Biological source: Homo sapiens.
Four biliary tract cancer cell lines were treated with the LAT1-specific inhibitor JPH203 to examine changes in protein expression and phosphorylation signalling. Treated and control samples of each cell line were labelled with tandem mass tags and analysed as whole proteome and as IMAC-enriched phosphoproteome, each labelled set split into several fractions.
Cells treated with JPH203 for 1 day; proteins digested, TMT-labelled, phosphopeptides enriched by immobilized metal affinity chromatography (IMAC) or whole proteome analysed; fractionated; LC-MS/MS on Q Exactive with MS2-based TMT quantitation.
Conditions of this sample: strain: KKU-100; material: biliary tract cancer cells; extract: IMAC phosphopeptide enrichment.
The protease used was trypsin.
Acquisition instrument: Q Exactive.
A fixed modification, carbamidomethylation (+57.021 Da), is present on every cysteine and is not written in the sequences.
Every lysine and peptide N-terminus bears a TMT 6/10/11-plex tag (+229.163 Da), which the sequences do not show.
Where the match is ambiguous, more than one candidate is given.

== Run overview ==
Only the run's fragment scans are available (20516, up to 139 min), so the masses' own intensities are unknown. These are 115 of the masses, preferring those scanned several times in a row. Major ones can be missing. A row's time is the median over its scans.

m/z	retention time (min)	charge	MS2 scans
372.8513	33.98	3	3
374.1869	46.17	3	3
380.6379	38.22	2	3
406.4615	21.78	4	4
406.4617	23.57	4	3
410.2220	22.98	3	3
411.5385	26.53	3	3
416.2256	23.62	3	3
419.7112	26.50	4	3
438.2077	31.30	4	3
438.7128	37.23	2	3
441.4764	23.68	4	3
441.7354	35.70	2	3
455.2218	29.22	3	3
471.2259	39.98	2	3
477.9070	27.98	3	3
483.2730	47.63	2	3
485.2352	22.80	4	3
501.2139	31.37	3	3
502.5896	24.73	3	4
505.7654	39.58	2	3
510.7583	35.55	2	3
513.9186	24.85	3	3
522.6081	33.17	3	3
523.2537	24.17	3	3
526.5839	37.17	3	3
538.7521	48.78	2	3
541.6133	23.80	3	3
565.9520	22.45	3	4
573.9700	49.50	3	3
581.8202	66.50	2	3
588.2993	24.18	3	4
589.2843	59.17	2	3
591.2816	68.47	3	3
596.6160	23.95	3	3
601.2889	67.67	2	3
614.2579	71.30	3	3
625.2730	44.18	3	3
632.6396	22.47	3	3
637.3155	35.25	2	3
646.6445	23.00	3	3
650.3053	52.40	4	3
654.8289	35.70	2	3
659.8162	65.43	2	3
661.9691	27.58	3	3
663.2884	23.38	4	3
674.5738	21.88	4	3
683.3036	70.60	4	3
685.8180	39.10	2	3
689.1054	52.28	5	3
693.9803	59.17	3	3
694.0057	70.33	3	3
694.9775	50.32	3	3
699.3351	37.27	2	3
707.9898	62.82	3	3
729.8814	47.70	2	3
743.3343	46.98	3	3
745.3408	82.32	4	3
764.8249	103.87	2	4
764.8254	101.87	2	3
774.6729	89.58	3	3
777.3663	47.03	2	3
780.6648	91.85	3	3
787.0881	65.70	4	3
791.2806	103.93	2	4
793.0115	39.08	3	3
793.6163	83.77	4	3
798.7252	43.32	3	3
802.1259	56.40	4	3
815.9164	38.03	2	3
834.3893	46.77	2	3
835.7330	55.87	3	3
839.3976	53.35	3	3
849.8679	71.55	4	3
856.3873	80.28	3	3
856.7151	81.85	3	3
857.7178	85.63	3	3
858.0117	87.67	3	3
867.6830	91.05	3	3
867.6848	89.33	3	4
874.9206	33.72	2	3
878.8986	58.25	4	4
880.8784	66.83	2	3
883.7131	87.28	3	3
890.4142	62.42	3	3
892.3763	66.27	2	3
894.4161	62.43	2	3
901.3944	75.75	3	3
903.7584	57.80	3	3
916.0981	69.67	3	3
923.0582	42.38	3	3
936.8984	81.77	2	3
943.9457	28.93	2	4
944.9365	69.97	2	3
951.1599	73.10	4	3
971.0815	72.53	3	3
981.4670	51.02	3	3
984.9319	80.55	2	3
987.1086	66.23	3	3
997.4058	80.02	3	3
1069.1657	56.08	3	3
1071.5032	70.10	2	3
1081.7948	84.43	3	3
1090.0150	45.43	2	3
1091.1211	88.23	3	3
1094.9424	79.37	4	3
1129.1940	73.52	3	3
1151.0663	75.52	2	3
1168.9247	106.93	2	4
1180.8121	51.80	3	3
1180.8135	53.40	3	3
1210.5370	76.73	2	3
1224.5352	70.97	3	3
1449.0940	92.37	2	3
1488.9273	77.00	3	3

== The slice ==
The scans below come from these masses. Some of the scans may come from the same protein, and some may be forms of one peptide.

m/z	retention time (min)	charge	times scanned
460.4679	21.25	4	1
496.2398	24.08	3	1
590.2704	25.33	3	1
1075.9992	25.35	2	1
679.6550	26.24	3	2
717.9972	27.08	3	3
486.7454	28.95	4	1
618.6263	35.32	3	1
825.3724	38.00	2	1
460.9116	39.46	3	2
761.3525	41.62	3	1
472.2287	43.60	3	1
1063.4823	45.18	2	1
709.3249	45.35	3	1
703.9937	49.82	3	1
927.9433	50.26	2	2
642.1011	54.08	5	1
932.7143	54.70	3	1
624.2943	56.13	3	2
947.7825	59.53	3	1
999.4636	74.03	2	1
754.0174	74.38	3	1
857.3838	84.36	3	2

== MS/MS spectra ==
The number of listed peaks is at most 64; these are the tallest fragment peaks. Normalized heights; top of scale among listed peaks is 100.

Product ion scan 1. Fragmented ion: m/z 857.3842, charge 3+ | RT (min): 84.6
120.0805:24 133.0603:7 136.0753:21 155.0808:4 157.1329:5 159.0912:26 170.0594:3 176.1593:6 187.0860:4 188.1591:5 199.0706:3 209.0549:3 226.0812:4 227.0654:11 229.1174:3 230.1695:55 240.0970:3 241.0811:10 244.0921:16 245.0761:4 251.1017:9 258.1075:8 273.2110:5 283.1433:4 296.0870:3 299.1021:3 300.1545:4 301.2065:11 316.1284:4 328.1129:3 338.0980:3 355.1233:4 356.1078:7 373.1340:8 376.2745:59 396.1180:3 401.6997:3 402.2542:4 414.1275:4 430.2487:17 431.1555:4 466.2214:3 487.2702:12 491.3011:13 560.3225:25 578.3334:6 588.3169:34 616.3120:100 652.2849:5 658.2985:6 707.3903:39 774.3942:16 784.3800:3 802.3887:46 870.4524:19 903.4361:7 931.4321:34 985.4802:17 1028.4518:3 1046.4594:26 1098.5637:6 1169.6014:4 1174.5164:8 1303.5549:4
Best candidate: AEGEWEDQEALDYFS(ph)DK (99%)
Annotation:
y1: 376.2745
y2: 491.3011
y3: 658.2985
b1: 301.2065
b2: 430.2487
b3: 487.2702
b4: 616.3120
b5: 802.3887
b6: 931.4321
b7: 1046.4594
b8: 1174.5164
b9: 1303.5549
y3-98: 560.3225
y4-98: 707.3903
y5-98: 870.4524
y6-98: 985.4802
y7-98: 1098.5637
y8-98: 1169.6014
b5-18: 784.3800
b7-18: 1028.4518
a1: 273.2110
a2: 402.2542
a4: 588.3169
a5: 774.3942
a6: 903.4361
int ED-18: 227.0654
int LD: 229.1174
int QE-18: 240.0970
int DQ: 244.0921
int ED: 245.0761
int QE: 258.1075
int ALD: 300.1545
int EW: 316.1284
int EDQ-18: 355.1233
int EDQ: 373.1340
int WED: 431.1555
imm. F: 120.0805
imm. Y: 136.0753
imm. W: 159.0912
intact tag: 230.1695

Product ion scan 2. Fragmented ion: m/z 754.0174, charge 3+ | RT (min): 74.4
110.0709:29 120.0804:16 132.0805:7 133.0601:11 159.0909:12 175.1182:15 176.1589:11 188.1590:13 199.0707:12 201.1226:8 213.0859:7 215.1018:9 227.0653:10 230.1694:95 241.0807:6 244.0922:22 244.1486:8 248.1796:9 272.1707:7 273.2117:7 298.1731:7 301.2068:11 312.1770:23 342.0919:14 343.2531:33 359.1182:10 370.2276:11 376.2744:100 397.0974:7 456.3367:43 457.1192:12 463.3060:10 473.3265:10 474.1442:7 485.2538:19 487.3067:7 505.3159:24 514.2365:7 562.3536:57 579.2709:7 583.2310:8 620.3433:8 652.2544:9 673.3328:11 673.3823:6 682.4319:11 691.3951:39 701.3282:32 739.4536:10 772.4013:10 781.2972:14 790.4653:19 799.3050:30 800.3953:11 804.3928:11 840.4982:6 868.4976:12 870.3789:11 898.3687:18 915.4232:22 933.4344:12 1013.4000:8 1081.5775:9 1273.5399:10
Best candidate: AS(ph)DSEVDQDDVVEWK (99%)
Annotation:
y1: 376.2744
y2: 562.3536
y3: 691.3951
y4: 790.4653
b1: 301.2068
b3: 583.2310
b5: 799.3050
b6: 898.3687
b7: 1013.4000
y3-18: 673.3823
b2-98: 370.2276
b3-98: 485.2538
b4-18: 652.2544
b5-98: 701.3282
b5-18: 781.2972
b6-98: 800.3953
b7-98: 915.4232
b10-98: 1273.5399
a1: 273.2117
a6: 870.3789
int VD: 215.1018
int DQ: 244.0922
int DQD: 359.1182
int DQDD: 474.1442
imm. W: 159.0909
intact tag: 230.1694

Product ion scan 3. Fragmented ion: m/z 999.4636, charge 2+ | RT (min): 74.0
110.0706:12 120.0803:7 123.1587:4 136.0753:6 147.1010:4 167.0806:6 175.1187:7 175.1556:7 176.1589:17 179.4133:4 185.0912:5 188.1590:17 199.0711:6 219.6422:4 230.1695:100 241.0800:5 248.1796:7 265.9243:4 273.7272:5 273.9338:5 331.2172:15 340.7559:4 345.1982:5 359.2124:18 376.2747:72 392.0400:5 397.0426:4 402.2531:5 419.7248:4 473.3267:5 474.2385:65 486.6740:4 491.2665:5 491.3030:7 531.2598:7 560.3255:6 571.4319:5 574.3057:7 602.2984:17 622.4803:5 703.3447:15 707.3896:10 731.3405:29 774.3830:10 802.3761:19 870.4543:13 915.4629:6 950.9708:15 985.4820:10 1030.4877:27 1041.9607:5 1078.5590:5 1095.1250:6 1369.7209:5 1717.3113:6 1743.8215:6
Relative to scan 1, this peptide measures about 572.22 Da lighter. The peaks in common include scan 1's y1 and y2. Moved by the same mass: that scan's b6 to 359.2124 (b1 here), b7 to 474.2385 (b2 here), b8 to 602.2984 (b3 here), b9 to 731.3405 (b4 here).
Best candidate: EDQEALDYFS(ph)DK (99%)
Annotation:
y1: 376.2747
y2: 491.3030
b1: 359.2124
b2: 474.2385
b3: 602.2984
b4: 731.3405
b5: 802.3761
b6: 915.4629
b7: 1030.4877
y3-98: 560.3255
y4-98: 707.3896
y5-98: 870.4543
y6-98: 985.4820
a1: 331.2172
a3: 574.3057
a4: 703.3447
a5: 774.3830
imm. F: 120.0803
imm. Y: 136.0753
intact tag: 230.1695

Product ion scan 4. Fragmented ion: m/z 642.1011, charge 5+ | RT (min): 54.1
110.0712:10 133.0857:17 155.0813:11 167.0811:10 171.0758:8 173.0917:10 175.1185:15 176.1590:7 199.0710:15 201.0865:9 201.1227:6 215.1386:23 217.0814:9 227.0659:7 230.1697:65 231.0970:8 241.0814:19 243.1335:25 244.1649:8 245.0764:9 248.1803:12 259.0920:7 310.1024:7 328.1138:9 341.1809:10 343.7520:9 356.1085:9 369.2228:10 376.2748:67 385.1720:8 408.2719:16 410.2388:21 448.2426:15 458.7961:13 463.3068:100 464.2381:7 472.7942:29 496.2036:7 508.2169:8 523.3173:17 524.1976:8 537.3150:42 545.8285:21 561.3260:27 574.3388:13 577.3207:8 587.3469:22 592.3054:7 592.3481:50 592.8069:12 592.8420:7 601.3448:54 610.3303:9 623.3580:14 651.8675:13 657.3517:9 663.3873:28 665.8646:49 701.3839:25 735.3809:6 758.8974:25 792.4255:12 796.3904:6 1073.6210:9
Best candidate: unidentified

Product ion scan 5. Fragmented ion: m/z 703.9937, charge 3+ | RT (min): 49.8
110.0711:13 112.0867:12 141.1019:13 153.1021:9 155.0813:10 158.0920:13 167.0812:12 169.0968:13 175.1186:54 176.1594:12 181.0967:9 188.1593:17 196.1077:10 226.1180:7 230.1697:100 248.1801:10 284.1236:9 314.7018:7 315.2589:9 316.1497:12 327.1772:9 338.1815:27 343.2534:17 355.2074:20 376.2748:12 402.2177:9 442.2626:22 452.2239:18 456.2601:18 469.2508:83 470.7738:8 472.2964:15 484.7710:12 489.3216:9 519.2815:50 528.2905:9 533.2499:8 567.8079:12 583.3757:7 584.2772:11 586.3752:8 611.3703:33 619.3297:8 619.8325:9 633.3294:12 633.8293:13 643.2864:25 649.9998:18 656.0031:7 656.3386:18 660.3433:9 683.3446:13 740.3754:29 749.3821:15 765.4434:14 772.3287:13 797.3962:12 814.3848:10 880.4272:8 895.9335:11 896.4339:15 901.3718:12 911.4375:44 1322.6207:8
Best candidate: IERPGEGS(ph)PMVDNPM(ox)R (99%)
Annotation:
y1: 175.1186
y4: 533.2499
b1: 343.2534
b2: 472.2964
b3^2: 314.7018
b6^2: 456.2601
b7^2: 484.7710
y1-17: 158.0920
y3-64: 355.2074
y4-64: 469.2508
y5-64: 584.2772
y6-64: 683.3446
y7-64: 814.3848
y8-64: 911.4375
b3-17: 611.3703
b5-17: 765.4434
b8-98^2: 519.2815
b9-98^2: 567.8079
b10-98^2: 633.3294
b12-98^2: 740.3754
b13-98^2: 797.3962
a1: 315.2589
int PGE: 284.1236
imm. R-17: 112.0867
intact tag: 230.1697
b10-98^2 M+1: 633.8293

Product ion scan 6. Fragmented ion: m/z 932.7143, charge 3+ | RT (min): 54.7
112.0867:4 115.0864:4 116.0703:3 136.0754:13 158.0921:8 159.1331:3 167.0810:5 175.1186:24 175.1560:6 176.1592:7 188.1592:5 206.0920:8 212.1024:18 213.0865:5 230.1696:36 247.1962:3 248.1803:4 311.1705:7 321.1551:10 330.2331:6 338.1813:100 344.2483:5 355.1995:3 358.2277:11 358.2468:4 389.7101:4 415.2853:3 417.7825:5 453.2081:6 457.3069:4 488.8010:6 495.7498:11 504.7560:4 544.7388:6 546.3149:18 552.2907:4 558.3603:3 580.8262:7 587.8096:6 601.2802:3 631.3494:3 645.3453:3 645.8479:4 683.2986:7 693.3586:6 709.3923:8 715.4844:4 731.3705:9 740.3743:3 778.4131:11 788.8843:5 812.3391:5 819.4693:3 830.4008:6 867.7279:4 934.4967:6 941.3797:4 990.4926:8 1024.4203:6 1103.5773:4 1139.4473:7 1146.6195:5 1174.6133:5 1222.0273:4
Best candidate: QKFNDS(ph)EGDDT(ph)EETEDYR (99%)
Annotation:
y1: 175.1186
y2: 338.1813
y3: 453.2081
y5: 683.2986
y6: 812.3391
y7: 941.3797
b1: 358.2277
b2: 715.4844
b2^2: 358.2468
b4^2: 488.8010
b5^2: 546.3149
y1-17: 158.0921
y2-17: 321.1551
y8-98: 1024.4203
y9-98: 1139.4473
b6-98^2: 580.8262
b7-98^2: 645.3453
b9-98^2: 731.3705
b10-98^2: 788.8843
a1: 330.2331
imm. R-17: 112.0867
imm. Y: 136.0754
intact tag: 230.1696
b7-98^2 M+1: 645.8479

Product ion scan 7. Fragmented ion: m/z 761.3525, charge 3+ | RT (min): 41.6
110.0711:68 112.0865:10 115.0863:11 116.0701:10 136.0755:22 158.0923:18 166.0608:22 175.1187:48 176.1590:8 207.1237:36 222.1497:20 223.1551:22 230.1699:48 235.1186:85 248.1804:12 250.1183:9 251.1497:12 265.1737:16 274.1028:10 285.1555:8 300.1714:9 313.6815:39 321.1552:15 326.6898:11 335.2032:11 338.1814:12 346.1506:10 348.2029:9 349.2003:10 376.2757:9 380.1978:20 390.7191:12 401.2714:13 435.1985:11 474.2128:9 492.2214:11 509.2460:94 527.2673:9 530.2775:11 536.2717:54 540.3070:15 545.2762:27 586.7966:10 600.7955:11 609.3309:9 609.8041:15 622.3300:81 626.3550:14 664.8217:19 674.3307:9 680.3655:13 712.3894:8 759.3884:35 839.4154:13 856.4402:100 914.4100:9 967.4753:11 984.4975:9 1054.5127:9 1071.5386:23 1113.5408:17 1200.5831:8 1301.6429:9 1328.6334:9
Best candidate: GRNS(ph)ATSADEQPHIGNYR (99%)
Annotation:
y1: 175.1187
y2: 338.1814
y4: 509.2460
y5: 622.3300
y6: 759.3884
y6^2: 380.1978
y7: 856.4402
y8: 984.4975
y9: 1113.5408
b2^2: 222.1497
y1-17: 158.0923
y2-17: 321.1552
y3-17: 435.1985
y7-17: 839.4154
y8-17: 967.4753
b3-17: 540.3070
b4-98: 626.3550
b4-98^2: 313.6815
b5-98^2: 349.2003
b9-98: 1071.5386
b9-98^2: 536.2717
b10-98: 1200.5831
b10-98^2: 600.7955
b11-98: 1328.6334
b11-98^2: 664.8217
int PH-28: 207.1237
int HI-28: 223.1551
int PH: 235.1186
int HI: 251.1497
int SAD: 274.1028
int IGN: 285.1555
int PHI: 348.2029
int EQPH: 492.2214
imm. H: 110.0711
imm. R-17: 112.0865
imm. Y: 136.0755
intact tag: 230.1699

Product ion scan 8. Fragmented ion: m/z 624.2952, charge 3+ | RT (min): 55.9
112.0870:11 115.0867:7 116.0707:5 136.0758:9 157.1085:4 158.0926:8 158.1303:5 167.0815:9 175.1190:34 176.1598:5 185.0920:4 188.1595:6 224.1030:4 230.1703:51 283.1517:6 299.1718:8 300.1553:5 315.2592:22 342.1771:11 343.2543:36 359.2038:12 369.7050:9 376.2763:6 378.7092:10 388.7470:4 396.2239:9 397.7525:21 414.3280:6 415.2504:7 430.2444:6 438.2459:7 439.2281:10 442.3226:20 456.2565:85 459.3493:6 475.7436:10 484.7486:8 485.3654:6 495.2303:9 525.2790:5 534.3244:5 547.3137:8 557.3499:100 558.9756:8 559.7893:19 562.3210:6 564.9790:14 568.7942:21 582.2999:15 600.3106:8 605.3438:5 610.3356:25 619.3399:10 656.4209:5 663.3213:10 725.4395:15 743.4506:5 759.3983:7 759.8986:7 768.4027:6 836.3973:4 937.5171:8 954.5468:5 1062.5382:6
Best candidate: LVDVS(ph)PDRGS(ph)PPSR (99%)
Annotation:
y1: 175.1190
y3: 359.2038
y4: 456.2565
b1: 343.2543
b2: 442.3226
b3: 557.3499
b4: 656.4209
y1-18: 157.1085
y1-17: 158.0926
y3-17: 342.1771
y4-18: 438.2459
y4-17: 439.2281
y5-98: 525.2790
y6-98: 582.2999
y7-98^2: 369.7050
y9-98^2: 475.7436
b5-98: 725.4395
b7-98: 937.5171
b8-98^2: 547.3137
a1: 315.2592
a2: 414.3280
int PS-18: 167.0815
int PS: 185.0920
imm. R-17: 112.0870
intact tag: 230.1703

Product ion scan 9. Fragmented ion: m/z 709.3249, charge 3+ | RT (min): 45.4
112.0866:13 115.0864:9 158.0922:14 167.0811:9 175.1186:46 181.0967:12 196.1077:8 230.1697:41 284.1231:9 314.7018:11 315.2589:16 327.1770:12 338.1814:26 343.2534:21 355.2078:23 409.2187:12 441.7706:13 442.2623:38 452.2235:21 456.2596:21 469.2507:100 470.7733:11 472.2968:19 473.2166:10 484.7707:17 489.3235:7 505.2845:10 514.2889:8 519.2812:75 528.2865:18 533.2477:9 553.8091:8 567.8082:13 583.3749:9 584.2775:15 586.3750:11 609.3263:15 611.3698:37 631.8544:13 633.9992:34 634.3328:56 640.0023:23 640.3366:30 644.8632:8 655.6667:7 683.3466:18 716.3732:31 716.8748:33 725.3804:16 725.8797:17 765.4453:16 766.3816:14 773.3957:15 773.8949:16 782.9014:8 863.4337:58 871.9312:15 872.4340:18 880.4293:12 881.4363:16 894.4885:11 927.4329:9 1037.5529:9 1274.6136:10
Relative to scan 5, this peptide measures about 15.99 Da heavier. The peaks in common include scan 5's b1, b2, b3^2, b6^2, b7^2, y1 and y4.
Best candidate: IERPGEGS(ph)PM(ox)VDNPM(ox)R (99%)
Annotation:
y1: 175.1186
y4: 533.2477
b1: 343.2534
b2: 472.2968
b3^2: 314.7018
b6^2: 456.2596
b7^2: 484.7707
y1-17: 158.0922
y3-64: 355.2078
y4-64: 469.2507
y5-64: 584.2775
y6-64: 683.3466
b3-17: 611.3698
b5-17: 765.4453
b6-17: 894.4885
b8-98: 1037.5529
b8-98^2: 519.2812
b9-98^2: 567.8082
b15-98^2: 927.4329
a1: 315.2589
int PGE: 284.1231
imm. R-17: 112.0866
intact tag: 230.1697

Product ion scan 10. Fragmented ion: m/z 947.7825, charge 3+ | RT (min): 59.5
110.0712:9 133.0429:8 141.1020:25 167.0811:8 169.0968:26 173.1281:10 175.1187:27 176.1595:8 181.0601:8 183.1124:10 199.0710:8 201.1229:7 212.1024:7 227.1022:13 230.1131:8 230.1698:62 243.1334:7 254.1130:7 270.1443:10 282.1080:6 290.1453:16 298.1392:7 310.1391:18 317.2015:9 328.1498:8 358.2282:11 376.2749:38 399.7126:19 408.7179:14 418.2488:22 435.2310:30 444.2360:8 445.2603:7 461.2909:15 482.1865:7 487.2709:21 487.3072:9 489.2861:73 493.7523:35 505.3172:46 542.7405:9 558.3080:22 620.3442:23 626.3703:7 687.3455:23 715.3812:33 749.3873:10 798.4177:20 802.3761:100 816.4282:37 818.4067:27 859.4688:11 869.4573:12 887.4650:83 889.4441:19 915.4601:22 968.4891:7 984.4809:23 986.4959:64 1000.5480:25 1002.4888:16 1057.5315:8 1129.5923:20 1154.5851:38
Best candidate: STAPETAIECTQAPAPAS(ph)EDEK (99%)
Annotation:
y1: 376.2749
y2: 505.3172
y3: 620.3442
y4: 749.3873
y7^2: 542.7405
b1: 317.2015
b2: 418.2488
b3: 489.2861
b5: 715.3812
b6: 816.4282
b7: 887.4650
b8: 1000.5480
b9: 1129.5923
y2-18: 487.3072
y5-98: 818.4067
y6-98: 889.4441
y7-98: 986.4959
y7-98^2: 493.7523
y8-98: 1057.5315
y9-98: 1154.5851
b6-18: 798.4177
b7-18: 869.4573
a3: 461.2909
a7: 859.4688
int AP-28: 141.1020
int AP: 169.0968
int TQ-18: 212.1024
int PE: 227.1022
int TQ: 230.1131
int IE: 243.1334
int TAP: 270.1443
int APE: 298.1392
int PET-18: 310.1391
int PET: 328.1498
imm. C(cam): 133.0429
intact tag: 230.1698

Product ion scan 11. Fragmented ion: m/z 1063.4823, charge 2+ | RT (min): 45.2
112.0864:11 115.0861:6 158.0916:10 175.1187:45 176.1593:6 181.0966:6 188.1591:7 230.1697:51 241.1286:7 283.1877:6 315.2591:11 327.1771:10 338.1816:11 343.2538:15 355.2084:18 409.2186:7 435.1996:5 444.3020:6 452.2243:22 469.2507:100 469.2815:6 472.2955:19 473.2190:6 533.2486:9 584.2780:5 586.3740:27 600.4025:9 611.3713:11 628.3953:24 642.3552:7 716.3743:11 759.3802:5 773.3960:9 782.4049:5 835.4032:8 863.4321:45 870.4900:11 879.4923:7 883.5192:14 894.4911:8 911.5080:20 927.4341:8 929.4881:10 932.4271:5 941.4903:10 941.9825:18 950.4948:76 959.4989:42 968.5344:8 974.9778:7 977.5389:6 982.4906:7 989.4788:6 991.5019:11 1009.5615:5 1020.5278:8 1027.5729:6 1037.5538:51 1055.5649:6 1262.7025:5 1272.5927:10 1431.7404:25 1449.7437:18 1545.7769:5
The same neutral mass as scan 9, in a different charge state and at about the same time. Shared peaks include scan 9's b1, b2, y1 and y4.
Best candidate: IERPGEGS(ph)PM(ox)VDNPM(ox)R (99%)
Annotation:
y1: 175.1187
y4: 533.2486
b1: 343.2538
b2: 472.2955
b3: 628.3953
b6: 911.5080
b7: 968.5344
y1-17: 158.0916
y3-64: 355.2084
y4-64: 469.2507
y5-64: 584.2780
b3-17: 611.3713
b6-17: 894.4911
b8-98: 1037.5538
b15-98^2: 927.4341
a1: 315.2591
a2: 444.3020
a3: 600.4025
a6: 883.5192
imm. R-17: 112.0864
intact tag: 230.1697

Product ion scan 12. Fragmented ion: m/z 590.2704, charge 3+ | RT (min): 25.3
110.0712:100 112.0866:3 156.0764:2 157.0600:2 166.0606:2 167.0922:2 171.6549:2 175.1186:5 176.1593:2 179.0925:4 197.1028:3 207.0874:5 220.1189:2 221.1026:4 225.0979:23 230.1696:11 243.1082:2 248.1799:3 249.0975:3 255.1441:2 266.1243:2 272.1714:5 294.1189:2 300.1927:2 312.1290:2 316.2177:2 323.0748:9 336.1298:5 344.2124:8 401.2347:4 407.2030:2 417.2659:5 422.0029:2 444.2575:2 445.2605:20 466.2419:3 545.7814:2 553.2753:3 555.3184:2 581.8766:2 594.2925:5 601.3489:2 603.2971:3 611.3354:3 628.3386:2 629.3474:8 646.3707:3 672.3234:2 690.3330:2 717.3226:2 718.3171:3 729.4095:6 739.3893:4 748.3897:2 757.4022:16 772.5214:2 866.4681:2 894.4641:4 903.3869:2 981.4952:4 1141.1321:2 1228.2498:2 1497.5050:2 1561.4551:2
Best candidate: NTPSQHSHSIQHS(ph) (85%); else NTPSQHSHS(ph)IQHS (15%)
Annotation, taking the likeliest candidate:
y2: 323.0748
b1: 344.2124
b2: 445.2605
b4: 629.3474
b5: 757.4022
b6: 894.4641
b7: 981.4952
b9^2: 603.2971
y2-98: 225.0979
y4-98: 466.2419
y5-98: 553.2753
y6-98: 690.3330
b4-18: 611.3354
b5-18: 739.3893
b9-18^2: 594.2925
a1: 316.2177
a2: 417.2659
a4: 601.3489
a5: 729.4095
a6: 866.4681
int QH: 266.1243
int SHS-18: 294.1189
int SHS: 312.1290
imm. H: 110.0712
intact tag: 230.1696

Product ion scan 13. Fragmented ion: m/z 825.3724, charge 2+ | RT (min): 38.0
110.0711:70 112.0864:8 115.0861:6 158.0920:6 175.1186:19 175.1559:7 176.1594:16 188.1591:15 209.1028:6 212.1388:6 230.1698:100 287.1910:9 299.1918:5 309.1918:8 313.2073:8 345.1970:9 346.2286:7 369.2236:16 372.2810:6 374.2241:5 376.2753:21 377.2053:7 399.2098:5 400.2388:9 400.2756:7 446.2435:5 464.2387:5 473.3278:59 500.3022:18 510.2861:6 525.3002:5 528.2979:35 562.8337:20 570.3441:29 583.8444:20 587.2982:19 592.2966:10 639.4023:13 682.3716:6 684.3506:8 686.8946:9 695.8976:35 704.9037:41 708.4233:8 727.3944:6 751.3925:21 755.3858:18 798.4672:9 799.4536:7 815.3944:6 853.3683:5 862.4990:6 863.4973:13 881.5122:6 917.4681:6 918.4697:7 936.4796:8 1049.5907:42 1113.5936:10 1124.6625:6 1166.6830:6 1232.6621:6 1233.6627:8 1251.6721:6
Best candidate: M(ox)SQPGS(ph)PS(ph)PK (90%)
Annotation:
y1: 376.2753
y2: 473.3278
b1: 377.2053
b2: 464.2387
b3: 592.2966
y4-98: 639.4023
b2-64: 400.2388
b3-64: 528.2979
b5-64: 682.3716
b6-98: 815.3944
intact tag: 230.1698

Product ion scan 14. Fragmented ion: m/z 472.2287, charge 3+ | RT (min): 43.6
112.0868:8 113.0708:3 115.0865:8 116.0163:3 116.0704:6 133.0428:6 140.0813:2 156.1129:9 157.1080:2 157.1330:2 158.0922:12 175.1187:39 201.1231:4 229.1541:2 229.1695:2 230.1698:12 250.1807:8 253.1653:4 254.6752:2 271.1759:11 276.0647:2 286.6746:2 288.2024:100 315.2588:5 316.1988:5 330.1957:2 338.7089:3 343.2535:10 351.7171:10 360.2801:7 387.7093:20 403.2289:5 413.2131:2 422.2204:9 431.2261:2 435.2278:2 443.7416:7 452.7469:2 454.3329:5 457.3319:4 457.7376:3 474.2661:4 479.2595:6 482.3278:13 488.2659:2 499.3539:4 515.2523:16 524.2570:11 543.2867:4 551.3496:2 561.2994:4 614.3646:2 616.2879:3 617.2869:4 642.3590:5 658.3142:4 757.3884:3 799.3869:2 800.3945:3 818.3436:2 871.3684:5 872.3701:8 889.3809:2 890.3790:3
Best candidate: LRCDS(ph)ADLR (99%)
Annotation:
y1: 175.1187
y2: 288.2024
y3: 403.2289
y4: 474.2661
b1: 343.2535
b2: 499.3539
b2^2: 250.1807
b3^2: 330.1957
b4^2: 387.7093
y1-18: 157.1080
y1-17: 158.0922
y2-17: 271.1759
y5-98: 543.2867
y6-98: 658.3142
y7-98: 818.3436
b2-17: 482.3278
b3-17: 642.3590
b4-17: 757.3884
b5-98^2: 422.2204
b6-98^2: 457.7376
b7-98^2: 515.2523
a1: 315.2588
int CD: 276.0647
imm. R-17: 112.0868
imm. C(cam): 133.0428
intact tag: 230.1698

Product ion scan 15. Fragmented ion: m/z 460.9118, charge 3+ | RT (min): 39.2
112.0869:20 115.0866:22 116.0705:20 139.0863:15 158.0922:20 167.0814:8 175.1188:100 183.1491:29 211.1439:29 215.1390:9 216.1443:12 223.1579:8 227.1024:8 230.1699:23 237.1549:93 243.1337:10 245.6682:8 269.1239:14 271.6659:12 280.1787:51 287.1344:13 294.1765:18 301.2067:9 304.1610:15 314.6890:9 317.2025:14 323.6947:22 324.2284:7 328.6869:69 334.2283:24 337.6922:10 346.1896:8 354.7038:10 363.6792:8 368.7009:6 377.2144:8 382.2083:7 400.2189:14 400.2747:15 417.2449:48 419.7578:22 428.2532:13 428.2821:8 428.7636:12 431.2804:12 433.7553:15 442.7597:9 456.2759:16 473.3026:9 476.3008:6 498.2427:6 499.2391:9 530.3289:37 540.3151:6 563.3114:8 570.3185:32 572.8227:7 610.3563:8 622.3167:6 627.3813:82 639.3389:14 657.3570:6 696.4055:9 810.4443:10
Best candidate: SRNS(ph)PLLER (99%)
Annotation:
y1: 175.1188
y2: 304.1610
y3: 417.2449
y4: 530.3289
y5: 627.3813
b1: 317.2025
b2: 473.3026
b2^2: 237.1549
b3^2: 294.1765
y1-17: 158.0922
y2-17: 287.1344
y3-17: 400.2189
y5-17: 610.3563
y6-98: 696.4055
y7-98: 810.4443
b2-17: 456.2759
b3-17: 570.3185
b4-98^2: 328.6869
b5-98^2: 377.2144
b6-98^2: 433.7553
prec-98^3: 428.2532
int PL-28: 183.1491
int PL: 211.1439
int LE-28: 215.1390
int LE: 243.1337
int PLL: 324.2284
imm. R-17: 112.0869
intact tag: 230.1699

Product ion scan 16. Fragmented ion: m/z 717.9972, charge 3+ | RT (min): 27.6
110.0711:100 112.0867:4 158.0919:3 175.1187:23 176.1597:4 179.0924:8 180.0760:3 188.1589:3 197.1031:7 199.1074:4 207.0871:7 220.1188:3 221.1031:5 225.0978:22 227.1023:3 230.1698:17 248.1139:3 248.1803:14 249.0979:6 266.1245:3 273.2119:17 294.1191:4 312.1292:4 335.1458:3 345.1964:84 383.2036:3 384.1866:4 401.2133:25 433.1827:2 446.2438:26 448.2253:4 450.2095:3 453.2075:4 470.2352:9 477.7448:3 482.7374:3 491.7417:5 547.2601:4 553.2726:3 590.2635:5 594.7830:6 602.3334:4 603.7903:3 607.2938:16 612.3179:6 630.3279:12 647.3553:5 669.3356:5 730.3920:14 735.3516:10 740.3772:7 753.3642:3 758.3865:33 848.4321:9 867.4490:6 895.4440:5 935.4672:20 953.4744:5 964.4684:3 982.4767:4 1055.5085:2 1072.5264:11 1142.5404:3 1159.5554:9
Best candidate: N(deam)T(ph)PSQHSHSIQHSPER (45%); else NTPSQHSHSIQHS(ph)PER isolated at M+1 (5%)
Annotation, taking the likeliest candidate:
y1: 175.1187
y3: 401.2133
y6: 753.3642
y8: 953.4744
b1: 345.1964
y1-17: 158.0919
y3-18: 383.2036
y3-17: 384.1866
y4-18: 470.2352
y5-18: 607.2938
y6-18: 735.3516
y7-18: 848.4321
y8-18: 935.4672
y9-18: 1072.5264
y10-18: 1159.5554
b4-98: 612.3179
b5-98: 740.3772
b7-98: 964.4684
b7-98^2: 482.7374
b9-98^2: 594.7830
int HS-28: 197.1031
int PE-28: 199.1074
int HS-18: 207.0871
int HS: 225.0978
int PE: 227.1023
int QH: 266.1245
int SHS-18: 294.1191
int SHS: 312.1292
int PSQH: 450.2095
imm. H: 110.0711
imm. R-17: 112.0867
intact tag: 230.1698

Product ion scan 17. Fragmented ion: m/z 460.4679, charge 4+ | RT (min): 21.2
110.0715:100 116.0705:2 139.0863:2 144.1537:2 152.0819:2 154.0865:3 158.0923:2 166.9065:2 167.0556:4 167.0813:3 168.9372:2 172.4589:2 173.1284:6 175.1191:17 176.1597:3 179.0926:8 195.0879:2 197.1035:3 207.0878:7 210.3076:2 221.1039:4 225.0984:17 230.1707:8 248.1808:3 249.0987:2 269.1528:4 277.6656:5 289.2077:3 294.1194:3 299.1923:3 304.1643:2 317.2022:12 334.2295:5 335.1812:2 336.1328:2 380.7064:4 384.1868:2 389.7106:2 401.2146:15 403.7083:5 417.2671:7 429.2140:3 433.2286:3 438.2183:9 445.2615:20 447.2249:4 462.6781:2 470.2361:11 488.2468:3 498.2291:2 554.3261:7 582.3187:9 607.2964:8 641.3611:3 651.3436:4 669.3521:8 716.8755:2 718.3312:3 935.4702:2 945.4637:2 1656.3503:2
Best candidate: SQHSHSIQHS(ph)PER (95%); else SQHSHS(ph)IQHSPER (5%)
Annotation, taking the likeliest candidate:
y1: 175.1191
y2: 304.1643
y3: 401.2146
b1: 317.2022
b2: 445.2615
b3: 582.3187
b4: 669.3521
b4^2: 335.1812
b5^2: 403.7083
b6^2: 447.2249
y1-17: 158.0923
y3-17: 384.1868
y4-98: 470.2361
y5-98: 607.2964
y8-98: 935.4702
b4-18: 651.3436
b6-18^2: 438.2183
a1: 289.2077
a2: 417.2671
a3: 554.3261
a4: 641.3611
int HS-28: 197.1035
int HS-18: 207.0878
int HS: 225.0984
imm. H: 110.0715
intact tag: 230.1707

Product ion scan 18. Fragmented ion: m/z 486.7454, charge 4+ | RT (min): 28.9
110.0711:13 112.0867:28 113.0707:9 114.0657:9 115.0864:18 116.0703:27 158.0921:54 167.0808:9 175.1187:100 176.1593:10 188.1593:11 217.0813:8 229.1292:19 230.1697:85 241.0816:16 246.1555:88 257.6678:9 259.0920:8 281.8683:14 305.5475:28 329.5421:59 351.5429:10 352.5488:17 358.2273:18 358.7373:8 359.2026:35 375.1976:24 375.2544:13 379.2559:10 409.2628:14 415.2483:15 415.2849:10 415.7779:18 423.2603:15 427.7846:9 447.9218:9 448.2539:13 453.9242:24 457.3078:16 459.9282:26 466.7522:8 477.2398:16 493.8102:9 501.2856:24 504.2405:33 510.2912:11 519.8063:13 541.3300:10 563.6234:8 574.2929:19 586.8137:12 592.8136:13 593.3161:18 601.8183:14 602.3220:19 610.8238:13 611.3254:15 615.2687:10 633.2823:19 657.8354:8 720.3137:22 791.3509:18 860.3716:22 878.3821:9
Best candidate: QRKDS(ph)ASEEEAR (95%)
Annotation:
y1: 175.1187
y2: 246.1555
y3: 375.1976
y4: 504.2405
y5: 633.2823
y6: 720.3137
y7: 791.3509
b1: 358.2273
b2^2: 257.6678
b4^2: 493.8102
b4^3: 329.5421
y1-17: 158.0921
y2-17: 229.1292
y5-18: 615.2687
y8-98: 860.3716
b3-17^2: 427.7846
imm. R-17: 112.0867
intact tag: 230.1697

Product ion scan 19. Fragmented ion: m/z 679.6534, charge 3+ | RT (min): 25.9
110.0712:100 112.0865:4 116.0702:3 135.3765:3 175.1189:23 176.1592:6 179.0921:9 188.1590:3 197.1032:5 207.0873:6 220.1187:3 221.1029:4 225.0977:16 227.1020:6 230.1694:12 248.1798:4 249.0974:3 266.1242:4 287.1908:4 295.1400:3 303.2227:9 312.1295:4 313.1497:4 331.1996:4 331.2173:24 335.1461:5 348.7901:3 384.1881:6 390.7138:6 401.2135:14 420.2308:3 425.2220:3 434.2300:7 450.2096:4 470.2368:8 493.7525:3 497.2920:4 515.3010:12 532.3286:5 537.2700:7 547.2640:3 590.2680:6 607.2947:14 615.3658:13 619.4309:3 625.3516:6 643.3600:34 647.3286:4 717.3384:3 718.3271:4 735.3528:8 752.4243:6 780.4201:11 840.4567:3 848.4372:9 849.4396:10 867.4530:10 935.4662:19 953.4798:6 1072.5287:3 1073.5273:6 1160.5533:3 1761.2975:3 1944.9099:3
Against scan 17, this peptide measures about 198.10 Da heavier. Recurring here: scan 17's y1 and y3. Moved by the same mass, divided by the ion's charge: that scan's b1 to 515.3010 (b3 here), b2 to 643.3600 (b4 here), b3 to 780.4201 (b5 here), b4 to 867.4530 (b6 here), b4^2 to 434.2300 (b6^2 here).
Best candidate: TPSQHSHSIQHS(ph)PER (99%)
Annotation:
y1: 175.1189
y3: 401.2135
b1: 331.2173
b3: 515.3010
b4: 643.3600
b5: 780.4201
b5^2: 390.7138
b6: 867.4530
b6^2: 434.2300
y3-17: 384.1881
y4-98: 470.2368
y5-98: 607.2947
y6-98: 735.3528
y7-98: 848.4372
y8-98: 935.4662
y9-98: 1072.5287
b3-18: 497.2920
b4-18: 625.3516
b6-18: 849.4396
b6-18^2: 425.2220
b7-18^2: 493.7525
b8-18: 1073.5273
b8-18^2: 537.2700
a1: 303.2227
a4: 615.3658
a5: 752.4243
int HS-28: 197.1032
int HS-18: 207.0873
int HS: 225.0977
int PE: 227.1020
int QH: 266.1242
int PSQ-18: 295.1400
int SHS: 312.1295
int PSQ: 313.1497
int PSQH: 450.2096
imm. H: 110.0712
imm. R-17: 112.0865
intact tag: 230.1694

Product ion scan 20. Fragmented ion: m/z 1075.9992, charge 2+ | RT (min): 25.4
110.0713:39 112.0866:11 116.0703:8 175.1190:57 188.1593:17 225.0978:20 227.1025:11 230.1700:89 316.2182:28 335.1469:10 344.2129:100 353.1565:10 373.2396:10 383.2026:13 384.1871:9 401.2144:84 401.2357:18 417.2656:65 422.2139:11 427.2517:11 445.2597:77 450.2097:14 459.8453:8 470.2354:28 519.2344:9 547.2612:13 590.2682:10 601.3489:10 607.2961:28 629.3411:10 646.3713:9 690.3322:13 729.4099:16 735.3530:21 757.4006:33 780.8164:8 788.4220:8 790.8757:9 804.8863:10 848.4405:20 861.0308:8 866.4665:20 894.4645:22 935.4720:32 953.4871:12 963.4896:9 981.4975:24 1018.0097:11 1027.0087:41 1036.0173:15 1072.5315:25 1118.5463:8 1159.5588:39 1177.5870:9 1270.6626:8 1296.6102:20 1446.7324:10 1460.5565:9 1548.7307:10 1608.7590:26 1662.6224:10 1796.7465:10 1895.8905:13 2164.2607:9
Against scan 19, this peptide measures about 114.05 Da heavier. Recurring here: scan 19's y1 and y3. Shifted by that mass: scan 19's b1 to 445.2597 (b2 here), b3 to 629.3411 (b4 here), b4 to 757.4006 (b5 here), b5 to 894.4645 (b6 here), b6 to 981.4975 (b7 here).
Best candidate: NTPSQHSHSIQHS(ph)PER (99%)
Annotation:
y1: 175.1190
y3: 401.2144
b1: 344.2129
b2: 445.2597
b4: 629.3411
b5: 757.4006
b6: 894.4645
b7: 981.4975
b8: 1118.5463
b11: 1446.7324
y3-18: 383.2026
y3-17: 384.1871
y4-98: 470.2354
y5-98: 607.2961
y6-98: 735.3530
y7-98: 848.4405
y8-98: 935.4720
y9-98: 1072.5315
y10-98: 1159.5588
y11-98: 1296.6102
y14-98: 1608.7590
y14-98^2: 804.8863
b2-18: 427.2517
b7-18: 963.4896
a1: 316.2182
a2: 417.2656
a4: 601.3489
a5: 729.4099
a6: 866.4665
prec-98^2: 1027.0087
int HS: 225.0978
int PE: 227.1025
int SQH-18: 335.1469
int SQH: 353.1565
int PSQH: 450.2097
imm. H: 110.0713
imm. R-17: 112.0866
intact tag: 230.1700

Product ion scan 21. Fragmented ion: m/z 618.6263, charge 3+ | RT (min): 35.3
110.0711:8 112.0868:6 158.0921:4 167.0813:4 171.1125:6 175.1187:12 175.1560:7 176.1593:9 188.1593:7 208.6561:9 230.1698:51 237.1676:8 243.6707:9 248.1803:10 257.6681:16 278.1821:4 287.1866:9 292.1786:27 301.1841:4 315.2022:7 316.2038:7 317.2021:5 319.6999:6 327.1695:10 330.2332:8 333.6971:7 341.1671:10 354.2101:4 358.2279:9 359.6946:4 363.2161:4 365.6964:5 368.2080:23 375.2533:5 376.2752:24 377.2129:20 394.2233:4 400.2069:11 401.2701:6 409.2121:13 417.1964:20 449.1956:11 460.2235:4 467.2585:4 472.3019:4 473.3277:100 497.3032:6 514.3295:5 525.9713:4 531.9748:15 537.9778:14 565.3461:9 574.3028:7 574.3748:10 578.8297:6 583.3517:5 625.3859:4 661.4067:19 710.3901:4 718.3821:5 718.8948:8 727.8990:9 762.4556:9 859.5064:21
Best candidate: QRS(ph)M(ox)S(ph)PTSTPK (99%)
Annotation:
y1: 376.2752
y2: 473.3277
y2^2: 237.1676
y3: 574.3748
y4: 661.4067
y5: 762.4556
y6: 859.5064
b1: 358.2279
b2: 514.3295
b2^2: 257.6681
b3^2: 341.1671
b2-17: 497.3032
b3-98: 583.3517
b3-98^2: 292.1786
b4-98^2: 365.6964
b5-98^2: 449.1956
a1: 330.2332
imm. R-17: 112.0868
intact tag: 230.1698

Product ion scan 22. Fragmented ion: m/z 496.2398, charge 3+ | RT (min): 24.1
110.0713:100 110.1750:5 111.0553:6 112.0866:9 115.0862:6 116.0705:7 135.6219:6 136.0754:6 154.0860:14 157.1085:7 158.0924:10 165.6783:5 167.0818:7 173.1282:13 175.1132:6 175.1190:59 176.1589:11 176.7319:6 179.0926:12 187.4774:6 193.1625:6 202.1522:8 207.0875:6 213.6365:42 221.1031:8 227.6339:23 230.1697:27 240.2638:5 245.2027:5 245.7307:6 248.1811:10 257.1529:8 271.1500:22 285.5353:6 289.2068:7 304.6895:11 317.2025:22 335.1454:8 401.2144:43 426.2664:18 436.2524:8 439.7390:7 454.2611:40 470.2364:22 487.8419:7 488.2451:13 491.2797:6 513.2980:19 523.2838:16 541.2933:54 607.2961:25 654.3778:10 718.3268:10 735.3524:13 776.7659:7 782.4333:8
Relative to scan 17, this peptide measures about 352.14 Da lighter. Recurring here: that scan's b1, y1 and y3. Moved by the same mass, divided by the ion's charge: scan 17's b5^2 to 227.6339 (b2^2 here), b6^2 to 271.1500 (b3^2 here).
Best candidate: SHSIQHS(ph)PER (99%)
Annotation:
y1: 175.1190
y3: 401.2144
b1: 317.2025
b2: 454.2611
b2^2: 227.6339
b3: 541.2933
b3^2: 271.1500
b4: 654.3778
b5: 782.4333
y1-18: 157.1085
y1-17: 158.0924
y4-98: 470.2364
y5-98: 607.2961
y6-98: 735.3524
b2-18: 436.2524
b3-18: 523.2838
a1: 289.2068
a2: 426.2664
a3: 513.2980
imm. H: 110.0713
imm. R-17: 112.0866
intact tag: 230.1697

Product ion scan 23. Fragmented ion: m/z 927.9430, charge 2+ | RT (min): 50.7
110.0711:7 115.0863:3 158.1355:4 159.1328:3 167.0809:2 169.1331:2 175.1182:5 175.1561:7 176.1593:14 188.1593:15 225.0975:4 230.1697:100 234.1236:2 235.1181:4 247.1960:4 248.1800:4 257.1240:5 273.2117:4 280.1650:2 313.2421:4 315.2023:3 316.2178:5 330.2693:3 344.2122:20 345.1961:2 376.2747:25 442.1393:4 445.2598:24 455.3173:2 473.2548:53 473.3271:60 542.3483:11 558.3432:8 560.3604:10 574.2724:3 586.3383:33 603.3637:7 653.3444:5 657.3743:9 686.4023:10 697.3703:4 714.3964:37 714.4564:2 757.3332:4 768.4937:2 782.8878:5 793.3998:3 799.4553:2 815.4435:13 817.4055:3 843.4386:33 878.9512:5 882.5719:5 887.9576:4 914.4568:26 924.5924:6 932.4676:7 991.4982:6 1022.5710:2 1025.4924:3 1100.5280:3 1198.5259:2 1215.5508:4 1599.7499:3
Best candidate: NELQEPCDS(ph)PK (99%)
Annotation:
y1: 376.2747
y2: 473.3271
b1: 344.2122
b2: 473.2548
b3: 586.3383
b4: 714.3964
b5: 843.4386
b7: 1100.5280
b8: 1215.5508
y2-18: 455.3173
y3-98: 542.3483
y4-98: 657.3743
y5-98: 817.4055
y6-98: 914.4568
b4-17: 697.3703
b8-17: 1198.5259
a1: 316.2178
a2: 445.2598
a3: 558.3432
a4: 686.4023
a5: 815.4435
prec-98^2: 878.9512
intact tag: 230.1697

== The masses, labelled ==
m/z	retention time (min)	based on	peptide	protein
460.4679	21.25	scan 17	SQHSHSIQHS(ph)PER (site uncertain)	BCLAF1
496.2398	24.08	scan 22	SHSIQHS(ph)PER	BCLAF1
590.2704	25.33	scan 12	NTPSQHSHSIQHS(ph) (site uncertain)	BCLAF1
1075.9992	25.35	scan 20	NTPSQHSHSIQHS(ph)PER	BCLAF1
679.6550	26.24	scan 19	TPSQHSHSIQHS(ph)PER	BCLAF1
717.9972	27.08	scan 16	N(deam)T(ph)PSQHSHSIQHSPER (only a guess)	BCLAF1, if the peptide is right
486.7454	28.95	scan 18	QRKDS(ph)ASEEEAR	LYAR
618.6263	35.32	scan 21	QRS(ph)M(ox)S(ph)PTSTPK	PCF11
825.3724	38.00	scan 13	M(ox)SQPGS(ph)PS(ph)PK	CHD4
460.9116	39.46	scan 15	SRNS(ph)PLLER	MARK2
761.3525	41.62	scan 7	GRNS(ph)ATSADEQPHIGNYR	MARK2
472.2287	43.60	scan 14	LRCDS(ph)ADLR	BCLAF1
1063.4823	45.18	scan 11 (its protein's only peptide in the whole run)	IERPGEGS(ph)PM(ox)VDNPM(ox)R	UHRF1 (rests on one peptide)
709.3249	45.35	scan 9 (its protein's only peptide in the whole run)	IERPGEGS(ph)PM(ox)VDNPM(ox)R	UHRF1 (rests on one peptide)
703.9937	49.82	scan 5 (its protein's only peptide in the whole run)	IERPGEGS(ph)PMVDNPM(ox)R	UHRF1 (rests on one peptide)
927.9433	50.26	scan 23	NELQEPCDS(ph)PK	PCF11
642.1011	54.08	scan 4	unlabelled	-
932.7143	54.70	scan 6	QKFNDS(ph)EGDDT(ph)EETEDYR	BCLAF1
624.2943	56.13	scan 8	LVDVS(ph)PDRGS(ph)PPSR	GTSE1
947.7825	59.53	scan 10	STAPETAIECTQAPAPAS(ph)EDEK	CHD4
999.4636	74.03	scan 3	EDQEALDYFS(ph)DK	BCLAF1
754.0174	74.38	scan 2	AS(ph)DSEVDQDDVVEWK	ADNP
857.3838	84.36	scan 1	AEGEWEDQEALDYFS(ph)DK	BCLAF1

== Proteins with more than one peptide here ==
- Scans 1, 3, 6, 12, 14, 17, 19, 20 and 22: 9 peptides of Bcl-2-associated transcription factor 1 (BCLAF1, Q9NYF8). These scans cover residues 256-271, 371-387, 392-409 and 686-694 of its 920 residues. Scan 16 may belong here too.
- Scans 7 and 15: 2 peptides of Serine/threonine-protein kinase MARK2 (MARK2, Q7KZI7). These scans cover residues 37-54 and 483-491 of its 788 residues.
- Scans 10 and 13: 2 peptides of Chromodomain-helicase-DNA-binding protein 4 (CHD4, Q14839). These scans cover residues 1530-1539 and 1585-1606 of its 1912 residues.
- Scans 21 and 23: 2 peptides of Pre-mRNA cleavage complex 2 protein Pcf11 (PCF11, O94913). These scans cover residues 507-517 and 1512-1522 of its 1555 residues.